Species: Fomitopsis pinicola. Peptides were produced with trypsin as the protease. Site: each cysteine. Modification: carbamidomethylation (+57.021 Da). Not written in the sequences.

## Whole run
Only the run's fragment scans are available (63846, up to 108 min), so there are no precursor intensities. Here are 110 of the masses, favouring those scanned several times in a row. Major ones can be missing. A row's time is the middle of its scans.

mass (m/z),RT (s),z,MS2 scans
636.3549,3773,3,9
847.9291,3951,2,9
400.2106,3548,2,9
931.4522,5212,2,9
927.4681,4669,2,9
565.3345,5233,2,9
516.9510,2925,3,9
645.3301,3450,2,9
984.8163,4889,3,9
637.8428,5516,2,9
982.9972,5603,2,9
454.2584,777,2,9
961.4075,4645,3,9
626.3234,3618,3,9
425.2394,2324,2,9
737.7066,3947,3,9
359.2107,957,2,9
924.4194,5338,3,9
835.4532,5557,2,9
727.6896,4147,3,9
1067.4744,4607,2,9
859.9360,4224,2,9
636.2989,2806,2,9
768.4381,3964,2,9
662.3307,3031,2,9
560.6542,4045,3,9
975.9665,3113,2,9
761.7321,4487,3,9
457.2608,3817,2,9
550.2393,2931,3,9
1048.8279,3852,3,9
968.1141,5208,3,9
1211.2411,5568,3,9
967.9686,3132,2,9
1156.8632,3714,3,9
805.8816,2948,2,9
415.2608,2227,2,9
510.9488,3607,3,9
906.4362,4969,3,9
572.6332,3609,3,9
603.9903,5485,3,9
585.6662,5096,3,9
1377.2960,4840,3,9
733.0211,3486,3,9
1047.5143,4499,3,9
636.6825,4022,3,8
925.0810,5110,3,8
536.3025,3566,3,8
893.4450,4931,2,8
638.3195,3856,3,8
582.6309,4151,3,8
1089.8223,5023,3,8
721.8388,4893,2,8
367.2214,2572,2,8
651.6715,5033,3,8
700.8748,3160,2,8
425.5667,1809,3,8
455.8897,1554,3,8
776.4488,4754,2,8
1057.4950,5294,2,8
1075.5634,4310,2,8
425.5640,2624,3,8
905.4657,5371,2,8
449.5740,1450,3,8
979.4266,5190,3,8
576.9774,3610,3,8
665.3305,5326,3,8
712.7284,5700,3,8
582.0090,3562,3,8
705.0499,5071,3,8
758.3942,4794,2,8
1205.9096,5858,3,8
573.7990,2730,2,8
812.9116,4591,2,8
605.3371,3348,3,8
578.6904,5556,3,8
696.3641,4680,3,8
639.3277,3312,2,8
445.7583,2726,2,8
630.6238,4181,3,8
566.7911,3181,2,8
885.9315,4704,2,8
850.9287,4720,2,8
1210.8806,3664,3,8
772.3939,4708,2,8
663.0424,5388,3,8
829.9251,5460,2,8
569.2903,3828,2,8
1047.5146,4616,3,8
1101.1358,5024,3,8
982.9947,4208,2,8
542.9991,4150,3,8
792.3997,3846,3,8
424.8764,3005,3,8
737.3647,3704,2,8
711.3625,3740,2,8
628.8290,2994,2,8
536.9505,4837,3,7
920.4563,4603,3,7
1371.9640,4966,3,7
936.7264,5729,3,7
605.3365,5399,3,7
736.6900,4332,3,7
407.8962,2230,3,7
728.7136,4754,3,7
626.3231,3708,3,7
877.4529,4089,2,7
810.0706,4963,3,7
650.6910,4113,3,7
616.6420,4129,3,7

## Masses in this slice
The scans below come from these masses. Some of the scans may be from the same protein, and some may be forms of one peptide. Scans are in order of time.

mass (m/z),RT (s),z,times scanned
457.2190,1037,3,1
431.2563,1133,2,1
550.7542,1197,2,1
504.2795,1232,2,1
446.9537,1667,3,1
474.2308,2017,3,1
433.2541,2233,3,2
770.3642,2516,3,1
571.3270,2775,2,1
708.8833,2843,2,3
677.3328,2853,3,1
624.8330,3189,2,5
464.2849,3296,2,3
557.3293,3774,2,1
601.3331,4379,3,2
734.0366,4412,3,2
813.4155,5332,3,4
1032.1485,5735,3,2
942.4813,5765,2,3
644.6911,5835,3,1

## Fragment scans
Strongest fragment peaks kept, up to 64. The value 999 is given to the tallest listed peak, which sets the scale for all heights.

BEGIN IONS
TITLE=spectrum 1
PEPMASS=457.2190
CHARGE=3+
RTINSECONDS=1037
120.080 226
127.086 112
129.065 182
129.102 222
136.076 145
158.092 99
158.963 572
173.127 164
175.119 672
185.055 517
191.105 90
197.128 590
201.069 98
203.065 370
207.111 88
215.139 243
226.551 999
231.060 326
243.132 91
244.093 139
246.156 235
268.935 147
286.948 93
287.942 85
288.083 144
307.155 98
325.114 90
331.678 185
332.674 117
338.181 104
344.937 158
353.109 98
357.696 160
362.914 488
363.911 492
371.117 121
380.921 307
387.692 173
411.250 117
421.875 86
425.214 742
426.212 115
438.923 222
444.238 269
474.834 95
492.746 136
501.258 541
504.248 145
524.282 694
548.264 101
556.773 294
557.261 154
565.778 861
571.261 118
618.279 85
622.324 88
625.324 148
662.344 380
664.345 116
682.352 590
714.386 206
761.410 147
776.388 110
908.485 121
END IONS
Fragment matches: y1 at 175.119; y3 at 411.250; y5 at 662.344; y5++ at 331.678; y6 at 761.410; y7 at 908.485; y1-NH3 at 158.092; Imm-F at 120.080
Proposed sequence: MNESFVHNHVR
P(correct): 0.90
Protein: Serine/threonine-protein phosphatase (FOMPIDRAFT_73079, S8EKY3, Fomitopsis schrenkii)
Likely interfering peptide: DDGTVSYR, charge 2, m/z 456.71; its peaks: b2 at 231.060; b3 at 288.083; y2 at 338.181; y3 at 425.214; y4 at 524.282; y6 at 682.352

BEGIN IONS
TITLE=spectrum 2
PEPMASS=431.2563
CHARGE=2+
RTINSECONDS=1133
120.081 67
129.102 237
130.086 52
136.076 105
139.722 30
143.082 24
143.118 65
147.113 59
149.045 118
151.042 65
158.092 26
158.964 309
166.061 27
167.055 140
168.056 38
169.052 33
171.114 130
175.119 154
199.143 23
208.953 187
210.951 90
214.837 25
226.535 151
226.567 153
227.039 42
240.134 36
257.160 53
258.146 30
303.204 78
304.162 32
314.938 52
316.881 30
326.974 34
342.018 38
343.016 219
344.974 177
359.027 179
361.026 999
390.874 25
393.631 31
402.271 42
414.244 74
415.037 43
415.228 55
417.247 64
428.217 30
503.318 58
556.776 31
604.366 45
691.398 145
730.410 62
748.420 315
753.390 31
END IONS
Fragment matches: y1 at 147.113; y3 at 303.204; y4 at 402.271; y5 at 503.318; y6 at 604.366; y7 at 691.398; y8 at 748.420; b2 at 171.114; b3 at 258.146; y1-H2O at 129.102; y1-NH3 at 130.086; y8-H2O at 730.410; b3-H2O at 240.134; a2 at 143.118
Proposed sequence: LGSTTVGVK
P(correct): 0.99
Protein: Proteasome subunit alpha type (FOMPIDRAFT_1022034, S8EFK8, Fomitopsis schrenkii)

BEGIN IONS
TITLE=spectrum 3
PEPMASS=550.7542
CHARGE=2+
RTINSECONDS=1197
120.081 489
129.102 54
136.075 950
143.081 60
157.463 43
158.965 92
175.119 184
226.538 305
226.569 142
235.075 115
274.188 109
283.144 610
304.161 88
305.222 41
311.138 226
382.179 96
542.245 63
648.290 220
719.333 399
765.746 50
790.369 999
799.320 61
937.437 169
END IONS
Fragment matches: y1 at 175.119; y2 at 304.161; y5 at 648.290; y6 at 719.333; y7 at 790.369; y8 at 937.437; b2 at 311.138; b3 at 382.179; a2 at 283.144; precursor-NH3++ at 542.245; internal AA at 143.081; Imm-F at 120.081; Imm-Y at 136.075
Proposed sequence: YFAASQEER
P(correct): 0.99
Protein: Cyclase (FOMPIDRAFT_1051572, S8FIZ1, Fomitopsis schrenkii)

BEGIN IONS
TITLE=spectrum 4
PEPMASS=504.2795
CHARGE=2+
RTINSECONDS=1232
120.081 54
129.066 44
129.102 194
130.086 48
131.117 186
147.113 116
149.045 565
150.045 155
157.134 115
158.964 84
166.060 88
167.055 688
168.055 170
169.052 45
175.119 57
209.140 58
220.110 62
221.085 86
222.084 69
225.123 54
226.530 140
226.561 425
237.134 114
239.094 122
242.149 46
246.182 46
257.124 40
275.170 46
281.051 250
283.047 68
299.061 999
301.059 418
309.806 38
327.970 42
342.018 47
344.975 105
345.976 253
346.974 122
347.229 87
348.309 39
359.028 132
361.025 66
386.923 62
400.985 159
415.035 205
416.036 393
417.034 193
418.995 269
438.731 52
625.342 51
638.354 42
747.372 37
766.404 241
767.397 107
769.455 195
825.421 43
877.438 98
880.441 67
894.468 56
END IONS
Fragment matches: y1 at 147.113; y2 at 246.182; y3 at 347.229; y5 at 638.354; y7 at 766.404; y8 at 894.468; b2 at 242.149; y1-H2O at 129.102; y1-NH3 at 130.086; y8-NH3 at 877.438; y8-H2O++ at 438.731; b2-NH3 at 225.123
Proposed sequence: IQGAQYTVK
P(correct): 0.90
Protein: Protein kinase domain-containing protein (FOMPIDRAFT_1039674, S8EM92, Fomitopsis schrenkii)

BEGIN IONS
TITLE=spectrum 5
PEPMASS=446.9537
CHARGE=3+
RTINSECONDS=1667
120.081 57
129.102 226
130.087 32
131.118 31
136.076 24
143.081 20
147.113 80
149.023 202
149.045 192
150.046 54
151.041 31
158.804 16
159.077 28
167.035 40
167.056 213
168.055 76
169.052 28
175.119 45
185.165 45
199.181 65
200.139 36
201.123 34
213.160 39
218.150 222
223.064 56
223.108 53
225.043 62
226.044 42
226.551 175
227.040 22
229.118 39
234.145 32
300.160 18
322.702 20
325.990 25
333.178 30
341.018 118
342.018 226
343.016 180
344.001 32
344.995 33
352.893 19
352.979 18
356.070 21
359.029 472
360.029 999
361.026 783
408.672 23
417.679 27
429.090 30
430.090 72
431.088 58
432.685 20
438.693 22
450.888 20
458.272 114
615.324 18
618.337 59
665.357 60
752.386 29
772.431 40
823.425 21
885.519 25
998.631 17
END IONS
Fragment matches: y1 at 175.119; y4 at 458.272; y7 at 772.431; y8 at 885.519
Proposed sequence: KIVLIDAKPSVR
P(correct): 0.90
Protein: Protein kinase domain-containing protein (FOMPIDRAFT_1039674, S8EM92, Fomitopsis schrenkii)

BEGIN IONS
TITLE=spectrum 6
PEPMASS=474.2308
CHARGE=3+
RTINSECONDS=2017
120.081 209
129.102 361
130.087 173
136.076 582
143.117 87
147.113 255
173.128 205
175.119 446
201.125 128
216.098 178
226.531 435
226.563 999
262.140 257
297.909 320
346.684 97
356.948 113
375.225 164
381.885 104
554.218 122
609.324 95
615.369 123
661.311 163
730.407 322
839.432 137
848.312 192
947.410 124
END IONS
Fragment matches: y1 at 147.113; y2 at 262.140; y3 at 375.225; y7 at 839.432; y11++ at 661.311; y1-H2O at 129.102; y1-NH3 at 130.087; Imm-Y at 136.076
Proposed sequence: VSEEHAMYVLDK
P(correct): 0.99
Protein: Serine/threonine-protein phosphatase (FOMPIDRAFT_73079, S8EKY3, Fomitopsis schrenkii)

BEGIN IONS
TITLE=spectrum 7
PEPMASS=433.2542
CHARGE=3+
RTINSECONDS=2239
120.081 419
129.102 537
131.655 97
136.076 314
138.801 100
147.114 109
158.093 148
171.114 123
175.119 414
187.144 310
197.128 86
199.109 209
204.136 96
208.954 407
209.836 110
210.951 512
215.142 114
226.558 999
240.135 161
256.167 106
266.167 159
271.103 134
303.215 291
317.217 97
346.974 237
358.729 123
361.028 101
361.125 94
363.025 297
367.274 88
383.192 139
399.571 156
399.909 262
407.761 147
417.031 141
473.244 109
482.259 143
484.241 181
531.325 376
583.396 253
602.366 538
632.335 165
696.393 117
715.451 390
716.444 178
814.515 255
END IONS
Fragment matches: y1 at 175.119; y2 at 303.215; y4 at 531.325; y4++ at 266.167; y5 at 602.366; y6 at 715.451; y7 at 814.515; y7++ at 407.761; y11+++ at 399.571; b2 at 199.109; b5 at 484.241; b7 at 696.393; y1-NH3 at 158.093; a2 at 171.114; internal GVV at 256.167; internal PEGV at 383.192; internal PEGVV at 482.259
Proposed sequence: TPEGVVLAVEKR
P(correct): 0.99
Protein: Proteasome subunit alpha type (FOMPIDRAFT_1022034, S8EFK8, Fomitopsis schrenkii)

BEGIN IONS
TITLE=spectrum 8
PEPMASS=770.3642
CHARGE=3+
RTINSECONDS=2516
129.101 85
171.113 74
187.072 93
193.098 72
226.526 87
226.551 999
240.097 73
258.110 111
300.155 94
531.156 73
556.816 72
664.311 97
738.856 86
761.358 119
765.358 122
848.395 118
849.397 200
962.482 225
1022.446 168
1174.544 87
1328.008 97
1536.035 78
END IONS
Fragment matches: y5 at 664.311; y6 at 765.358; y8 at 1022.446; b2 at 187.072; b3 at 300.155; b12 at 1174.544
Proposed sequence: DALAGKEETMAGIEQTDDMKR
P(correct): 0.90
Protein: Cyclase (FOMPIDRAFT_1051572, S8FIZ1, Fomitopsis schrenkii)

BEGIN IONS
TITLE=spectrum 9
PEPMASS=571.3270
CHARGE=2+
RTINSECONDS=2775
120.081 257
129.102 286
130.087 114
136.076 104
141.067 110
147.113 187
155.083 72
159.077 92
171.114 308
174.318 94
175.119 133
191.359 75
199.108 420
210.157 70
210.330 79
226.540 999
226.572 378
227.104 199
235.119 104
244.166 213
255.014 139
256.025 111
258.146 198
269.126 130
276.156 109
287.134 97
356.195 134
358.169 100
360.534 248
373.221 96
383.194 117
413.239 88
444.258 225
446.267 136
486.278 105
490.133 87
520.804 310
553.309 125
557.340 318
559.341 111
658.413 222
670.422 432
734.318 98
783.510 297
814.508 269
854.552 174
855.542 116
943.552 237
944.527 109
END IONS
Relative to scan 7, the neutral mass is about 156.10 Da lighter. Recurring here: that scan's b2. Moved by the same mass: scan 7's y2 to 147.113 (y1 here), y5 to 446.267 (y4 here), y6 to 559.341 (y5 here), y7 to 658.413 (y6 here).
Fragment matches: y1 at 147.113; y2 at 276.156; y4 at 446.267; y5 at 559.341; y6 at 658.413; y8 at 814.508; y9 at 943.552; y10++ at 520.804; b2 at 199.108; y1-H2O at 129.102; y1-NH3 at 130.087; y2-H2O at 258.146; a2 at 171.114; internal PEGV at 383.194; internal LAVE at 413.239
Proposed sequence: TPEGVVLAVEK
P(correct): 0.99
Protein: Proteasome subunit alpha type (FOMPIDRAFT_1022034, S8EFK8, Fomitopsis schrenkii)
Likely interfering peptide: GTQALILAPTR, charge 2, m/z 570.84; its peaks: b2 at 159.077; y1 at 175.119; b3 at 287.134; y3 at 373.221; y4 at 444.258; y5 at 557.340; y6 at 670.422; y7 at 783.510; y8 at 854.552

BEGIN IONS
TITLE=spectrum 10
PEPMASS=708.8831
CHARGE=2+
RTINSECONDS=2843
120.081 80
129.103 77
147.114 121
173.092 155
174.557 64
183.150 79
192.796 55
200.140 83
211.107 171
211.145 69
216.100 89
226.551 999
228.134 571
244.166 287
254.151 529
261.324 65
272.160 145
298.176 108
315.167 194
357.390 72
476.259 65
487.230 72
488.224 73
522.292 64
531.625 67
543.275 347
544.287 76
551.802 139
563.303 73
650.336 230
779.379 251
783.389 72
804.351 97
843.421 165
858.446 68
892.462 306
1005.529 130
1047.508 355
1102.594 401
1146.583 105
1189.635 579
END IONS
Fragment matches: y1 at 147.114; y5 at 563.303; y6 at 650.336; y7 at 779.379; y8 at 892.462; y10 at 1102.594; y10++ at 551.802; y11 at 1189.635; b2 at 228.134; b3 at 315.167; y1-H2O at 129.103; b2-NH3 at 211.107; a2 at 200.140; internal PL-CO at 183.150; internal PL at 211.145; internal QS at 216.100; internal SPL at 298.176
Proposed sequence: VQSPLLESSSIEK
P(correct): 0.99
Protein: Proteasome subunit alpha type (FOMPIDRAFT_1022034, S8EFK8, Fomitopsis schrenkii)

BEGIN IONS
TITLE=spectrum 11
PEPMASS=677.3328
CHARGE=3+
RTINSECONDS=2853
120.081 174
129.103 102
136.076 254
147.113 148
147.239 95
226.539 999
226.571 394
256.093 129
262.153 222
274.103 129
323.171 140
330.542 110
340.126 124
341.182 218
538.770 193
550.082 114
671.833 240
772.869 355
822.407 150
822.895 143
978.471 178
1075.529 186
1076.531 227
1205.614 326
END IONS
Fragment matches: y1 at 147.113; y10 at 1205.614; y13++ at 772.869; y14++ at 822.407; b3 at 274.103; y1-H2O at 129.103; b3-H2O at 256.093; internal SDH at 340.126; Imm-F at 120.081
Proposed sequence: EGSLVSDHPDTVDRDFLK
P(correct): 0.90
Protein: Cyclase (FOMPIDRAFT_1051572, S8FIZ1, Fomitopsis schrenkii)

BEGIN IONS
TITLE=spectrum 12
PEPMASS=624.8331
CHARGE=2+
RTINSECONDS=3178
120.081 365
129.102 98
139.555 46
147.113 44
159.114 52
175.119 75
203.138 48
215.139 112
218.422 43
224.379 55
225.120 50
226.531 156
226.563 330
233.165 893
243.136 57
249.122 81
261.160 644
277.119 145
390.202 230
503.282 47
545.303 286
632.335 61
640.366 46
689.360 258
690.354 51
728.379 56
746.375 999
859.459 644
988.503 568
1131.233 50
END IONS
Fragment matches: y1 at 175.119; y5 at 545.303; y6 at 632.335; y7 at 689.360; y8 at 746.375; y9 at 859.459; y10 at 988.503; b2 at 261.160; b3 at 390.202; b4 at 503.282; a2 at 233.165; internal FE-CO at 249.122; internal FE at 277.119; Imm-F at 120.081
Proposed sequence: LFELGGSPATTR
P(correct): 0.99
Protein: Serine/threonine-protein phosphatase (FOMPIDRAFT_73079, S8EKY3, Fomitopsis schrenkii)

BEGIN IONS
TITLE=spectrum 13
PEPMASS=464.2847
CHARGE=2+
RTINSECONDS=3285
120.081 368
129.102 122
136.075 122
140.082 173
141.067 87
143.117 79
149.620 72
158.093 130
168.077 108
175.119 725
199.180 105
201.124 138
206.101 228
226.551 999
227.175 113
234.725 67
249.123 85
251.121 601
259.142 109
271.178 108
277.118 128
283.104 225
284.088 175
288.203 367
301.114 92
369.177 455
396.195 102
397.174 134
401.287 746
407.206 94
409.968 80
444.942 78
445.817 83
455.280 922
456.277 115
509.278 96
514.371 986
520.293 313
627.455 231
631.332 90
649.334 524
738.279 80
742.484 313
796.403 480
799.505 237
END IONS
Fragment matches: y1 at 175.119; y2 at 288.203; y3 at 401.287; y4 at 514.371; y5 at 627.455; y6 at 742.484; y7 at 799.505; b3 at 301.114; y2-NH3 at 271.178; b2-H2O at 168.077; b3-H2O at 283.104; b3-NH3 at 284.088; b4-NH3 at 397.174; a2 at 158.093; precursor-H2O++ at 455.280; internal IL-CO at 199.180; internal IL at 227.175
Proposed sequence: QGDILILR
P(correct): 0.95
Not ruled out: QGDILLLR (confidence 0.05)
Protein: Cyclase (FOMPIDRAFT_1051572, S8FIZ1, Fomitopsis schrenkii)
Likely interfering peptide: MFEIMTR, charge 2, m/z 464.23; its peaks: y3 at 407.206; y4 at 520.293; y5 at 649.334; y6 at 796.403

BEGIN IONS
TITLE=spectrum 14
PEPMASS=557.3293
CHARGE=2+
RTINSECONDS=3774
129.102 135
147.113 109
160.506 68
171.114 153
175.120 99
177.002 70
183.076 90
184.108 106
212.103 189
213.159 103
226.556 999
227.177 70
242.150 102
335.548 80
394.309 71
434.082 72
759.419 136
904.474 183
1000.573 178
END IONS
Fragment matches: y1 at 147.113; y7 at 759.419; y10 at 1000.573; b2 at 171.114; b3 at 242.150; y1-H2O at 129.102
Proposed sequence: IGAIDIDVVAK
P(correct): 0.99
Protein: Protein kinase domain-containing protein (FOMPIDRAFT_1039674, S8EM92, Fomitopsis schrenkii)

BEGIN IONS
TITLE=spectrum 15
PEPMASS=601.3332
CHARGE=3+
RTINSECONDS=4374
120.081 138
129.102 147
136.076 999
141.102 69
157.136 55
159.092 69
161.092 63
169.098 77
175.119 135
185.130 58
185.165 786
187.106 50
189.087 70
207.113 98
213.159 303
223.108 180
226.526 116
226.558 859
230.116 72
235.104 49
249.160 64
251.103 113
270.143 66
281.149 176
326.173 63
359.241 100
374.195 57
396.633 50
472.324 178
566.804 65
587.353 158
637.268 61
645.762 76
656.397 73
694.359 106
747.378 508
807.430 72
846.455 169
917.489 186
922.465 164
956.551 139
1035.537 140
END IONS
Fragment matches: y1 at 175.119; y3 at 359.241; y4 at 472.324; y5 at 587.353; y6 at 747.378; y6++ at 374.195; y7 at 846.455; y8 at 917.489; b6 at 656.397; b9 at 956.551
Proposed sequence: IKVESVTQAVCDLALR
P(correct): 0.98
Protein: Proteasome subunit alpha type (FOMPIDRAFT_1022034, S8EFK8, Fomitopsis schrenkii)

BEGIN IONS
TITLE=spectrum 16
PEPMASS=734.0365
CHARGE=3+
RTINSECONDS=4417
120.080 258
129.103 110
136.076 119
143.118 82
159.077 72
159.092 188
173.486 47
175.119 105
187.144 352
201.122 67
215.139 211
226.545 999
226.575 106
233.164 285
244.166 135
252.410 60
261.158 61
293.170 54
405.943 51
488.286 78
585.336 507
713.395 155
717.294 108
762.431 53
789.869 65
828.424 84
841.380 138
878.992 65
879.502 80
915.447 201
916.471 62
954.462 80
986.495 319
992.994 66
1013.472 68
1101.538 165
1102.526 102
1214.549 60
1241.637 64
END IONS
Fragment matches: y1 at 175.119; y4 at 488.286; y5 at 585.336; y5++ at 293.170; y6 at 713.395; y7 at 828.424; y8 at 915.447; y9 at 986.495; y12 at 1241.637; b2 at 261.158; b9 at 1101.538; b8-NH3 at 1013.472; a2 at 233.164; internal AS at 159.077; Imm-F at 120.080; Imm-W at 159.092
Proposed sequence: FLWNNHFAAIASDQPAIER
P(correct): 0.99
Protein: Cyclase (FOMPIDRAFT_1051572, S8FIZ1, Fomitopsis schrenkii)

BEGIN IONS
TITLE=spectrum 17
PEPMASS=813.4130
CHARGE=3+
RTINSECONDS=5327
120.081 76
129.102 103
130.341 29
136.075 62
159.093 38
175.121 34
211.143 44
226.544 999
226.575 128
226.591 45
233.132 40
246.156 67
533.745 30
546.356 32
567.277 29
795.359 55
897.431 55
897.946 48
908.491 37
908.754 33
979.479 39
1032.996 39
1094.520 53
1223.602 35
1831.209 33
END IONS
Fragment matches: y1 at 175.121; y2 at 246.156; y7 at 795.359; y9 at 979.479; y10 at 1094.520; y18++ at 897.431; y21++ at 1032.996; b2 at 211.143; Imm-F at 120.081; Imm-Y at 136.075
Proposed sequence: LPYGTLASGADGIKDAITGFEDAR
P(correct): 0.90
Protein: Serine/threonine-protein phosphatase (FOMPIDRAFT_73079, S8EKY3, Fomitopsis schrenkii)

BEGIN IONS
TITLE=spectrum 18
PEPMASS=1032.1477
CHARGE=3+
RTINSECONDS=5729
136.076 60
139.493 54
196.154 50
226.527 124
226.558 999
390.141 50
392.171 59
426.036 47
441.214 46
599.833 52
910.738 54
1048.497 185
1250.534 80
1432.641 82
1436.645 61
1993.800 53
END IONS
Fragment matches: y9 at 1048.497; y11 at 1250.534; y12 at 1436.645; b12 at 1432.641
Proposed sequence: FREPPTQGLMCDILWSDPVEDFGQEK
P(correct): 0.60
Not ruled out: other (confidence 0.40)
Protein: Serine/threonine-protein phosphatase (FOMPIDRAFT_73079, S8EKY3, Fomitopsis schrenkii), if the peptide is right

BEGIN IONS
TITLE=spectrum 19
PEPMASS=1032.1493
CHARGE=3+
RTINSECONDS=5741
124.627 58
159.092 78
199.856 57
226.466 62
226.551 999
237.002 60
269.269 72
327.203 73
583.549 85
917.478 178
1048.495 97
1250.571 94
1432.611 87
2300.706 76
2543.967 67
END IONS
Fragment matches: y9 at 1048.495; y11 at 1250.571; b12 at 1432.611; Imm-W at 159.092
Proposed sequence: FREPPTQGLMCDILWSDPVEDFGQEK
P(correct): 0.60
Not ruled out: other (confidence 0.40)
Protein: Serine/threonine-protein phosphatase (FOMPIDRAFT_73079, S8EKY3, Fomitopsis schrenkii), if the peptide is right

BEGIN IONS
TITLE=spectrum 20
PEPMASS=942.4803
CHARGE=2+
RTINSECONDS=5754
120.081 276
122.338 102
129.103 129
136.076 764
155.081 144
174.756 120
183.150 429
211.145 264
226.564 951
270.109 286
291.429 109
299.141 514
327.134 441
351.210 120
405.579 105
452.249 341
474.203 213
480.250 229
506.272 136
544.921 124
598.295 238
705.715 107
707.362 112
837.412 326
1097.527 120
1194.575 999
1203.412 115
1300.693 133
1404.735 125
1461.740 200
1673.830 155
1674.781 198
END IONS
Fragment matches: y4 at 506.272; y9 at 1097.527; y10 at 1194.575; y12 at 1404.735; y13 at 1461.740; y15 at 1673.830; y15++ at 837.412; b2 at 211.145; b5 at 480.250; a2 at 183.150; a5 at 452.249; internal PDG at 270.109; Imm-F at 120.081
Proposed sequence: PLPDGPLPSFDELPSFR
P(correct): 0.90
Protein: Cyclase (FOMPIDRAFT_1051572, S8FIZ1, Fomitopsis schrenkii)

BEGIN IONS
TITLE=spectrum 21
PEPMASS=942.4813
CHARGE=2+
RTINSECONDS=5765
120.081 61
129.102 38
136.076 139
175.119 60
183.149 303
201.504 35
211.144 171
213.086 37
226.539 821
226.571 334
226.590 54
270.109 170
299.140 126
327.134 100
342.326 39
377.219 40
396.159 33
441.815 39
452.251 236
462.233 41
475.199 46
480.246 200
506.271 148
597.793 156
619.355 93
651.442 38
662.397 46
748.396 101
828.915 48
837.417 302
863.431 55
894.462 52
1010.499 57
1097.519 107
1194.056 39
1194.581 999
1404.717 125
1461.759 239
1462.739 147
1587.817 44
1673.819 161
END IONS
Same precursor as scan 20 and at about the same time. Shared peaks include scan 20's b5, y4, y9, y10, y12, y13, y15 and y15++.
Fragment matches: y1 at 175.119; y4 at 506.271; y5 at 619.355; y6 at 748.396; y7 at 863.431; y8 at 1010.499; y9 at 1097.519; y10 at 1194.581; y10++ at 597.793; y12 at 1404.717; y13 at 1461.759; y15 at 1673.819; y15++ at 837.417; b2 at 211.144; b5 at 480.246; y15-NH3++ at 828.915; b5-H2O at 462.233; a2 at 183.149; a5 at 452.251; internal PD at 213.086; internal PDG at 270.109; Imm-F at 120.081
Proposed sequence: PLPDGPLPSFDELPSFR
P(correct): 0.99
Protein: Cyclase (FOMPIDRAFT_1051572, S8FIZ1, Fomitopsis schrenkii)

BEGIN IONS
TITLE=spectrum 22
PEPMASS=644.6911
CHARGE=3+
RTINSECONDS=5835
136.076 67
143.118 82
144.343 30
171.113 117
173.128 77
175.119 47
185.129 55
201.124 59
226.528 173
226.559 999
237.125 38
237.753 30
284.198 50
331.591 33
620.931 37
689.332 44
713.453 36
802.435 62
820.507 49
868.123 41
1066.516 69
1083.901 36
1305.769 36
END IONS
Fragment matches: y1 at 175.119; y5 at 689.332; y6 at 802.435; y8 at 1066.516; b2 at 171.113; b3 at 284.198; a2 at 143.118; Imm-Y at 136.076
Proposed sequence: VALAVLEGLTYLYDVHR
P(correct): 0.90
Protein: Protein kinase domain-containing protein (FOMPIDRAFT_1039674, S8EM92, Fomitopsis schrenkii)

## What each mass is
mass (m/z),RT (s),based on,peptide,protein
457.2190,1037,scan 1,MNESFVHNHVR,Serine/threonine-protein phosphatase (S8EKY3)
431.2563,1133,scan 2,LGSTTVGVK,Proteasome subunit alpha type (S8EFK8)
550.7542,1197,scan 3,YFAASQEER,Cyclase (S8FIZ1)
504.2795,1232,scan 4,IQGAQYTVK,Protein kinase domain-containing protein (S8EM92)
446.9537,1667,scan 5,KIVLIDAKPSVR,Protein kinase domain-containing protein (S8EM92)
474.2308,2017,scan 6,VSEEHAMYVLDK,Serine/threonine-protein phosphatase (S8EKY3)
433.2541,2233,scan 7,TPEGVVLAVEKR,Proteasome subunit alpha type (S8EFK8)
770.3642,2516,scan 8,DALAGKEETMAGIEQTDDMKR,Cyclase (S8FIZ1)
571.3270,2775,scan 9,TPEGVVLAVEK,Proteasome subunit alpha type (S8EFK8)
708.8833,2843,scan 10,VQSPLLESSSIEK,Proteasome subunit alpha type (S8EFK8)
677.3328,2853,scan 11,EGSLVSDHPDTVDRDFLK,Cyclase (S8FIZ1)
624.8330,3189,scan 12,LFELGGSPATTR,Serine/threonine-protein phosphatase (S8EKY3)
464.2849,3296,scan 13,QGDILILR,Cyclase (S8FIZ1)
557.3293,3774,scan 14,IGAIDIDVVAK,Protein kinase domain-containing protein (S8EM92)
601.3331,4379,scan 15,IKVESVTQAVCDLALR,Proteasome subunit alpha type (S8EFK8)
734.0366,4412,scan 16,FLWNNHFAAIASDQPAIER,Cyclase (S8FIZ1)
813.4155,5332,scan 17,LPYGTLASGADGIKDAITGFEDAR,Serine/threonine-protein phosphatase (S8EKY3)
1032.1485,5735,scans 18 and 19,FREPPTQGLMCDILWSDPVEDFGQEK (uncertain),"Serine/threonine-protein phosphatase (S8EKY3), if the peptide is right"
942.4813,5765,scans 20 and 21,PLPDGPLPSFDELPSFR,Cyclase (S8FIZ1)
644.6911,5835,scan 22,VALAVLEGLTYLYDVHR,Protein kinase domain-containing protein (S8EM92)

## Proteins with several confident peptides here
- Scans 1, 6, 12 and 17: 4 peptides of Serine/threonine-protein phosphatase (FOMPIDRAFT_73079, S8EKY3, Fomitopsis schrenkii). These scans cover residues 84-95, 129-140, 272-282 and 472-495 of its 647 residues. Scans 18 and 19 may belong here too.
- Scans 2, 7, 9, 10 and 15: 5 peptides of Proteasome subunit alpha type (FOMPIDRAFT_1022034, S8EFK8, Fomitopsis schrenkii). These scans cover residues 33-66 and 107-122 of its 242 residues.
- Scans 3, 8, 11, 13, 16, 20 and 21: 6 peptides of Cyclase (FOMPIDRAFT_1051572, S8FIZ1, Fomitopsis schrenkii). These scans cover residues 2-18, 130-147, 206-213 and 220-268 of its 333 residues.
- Scans 4, 5, 14 and 22: 4 peptides of Protein kinase domain-containing protein (FOMPIDRAFT_1039674, S8EM92, Fomitopsis schrenkii). These scans cover residues 155-166, 216-243 and 293-301 of its 443 residues.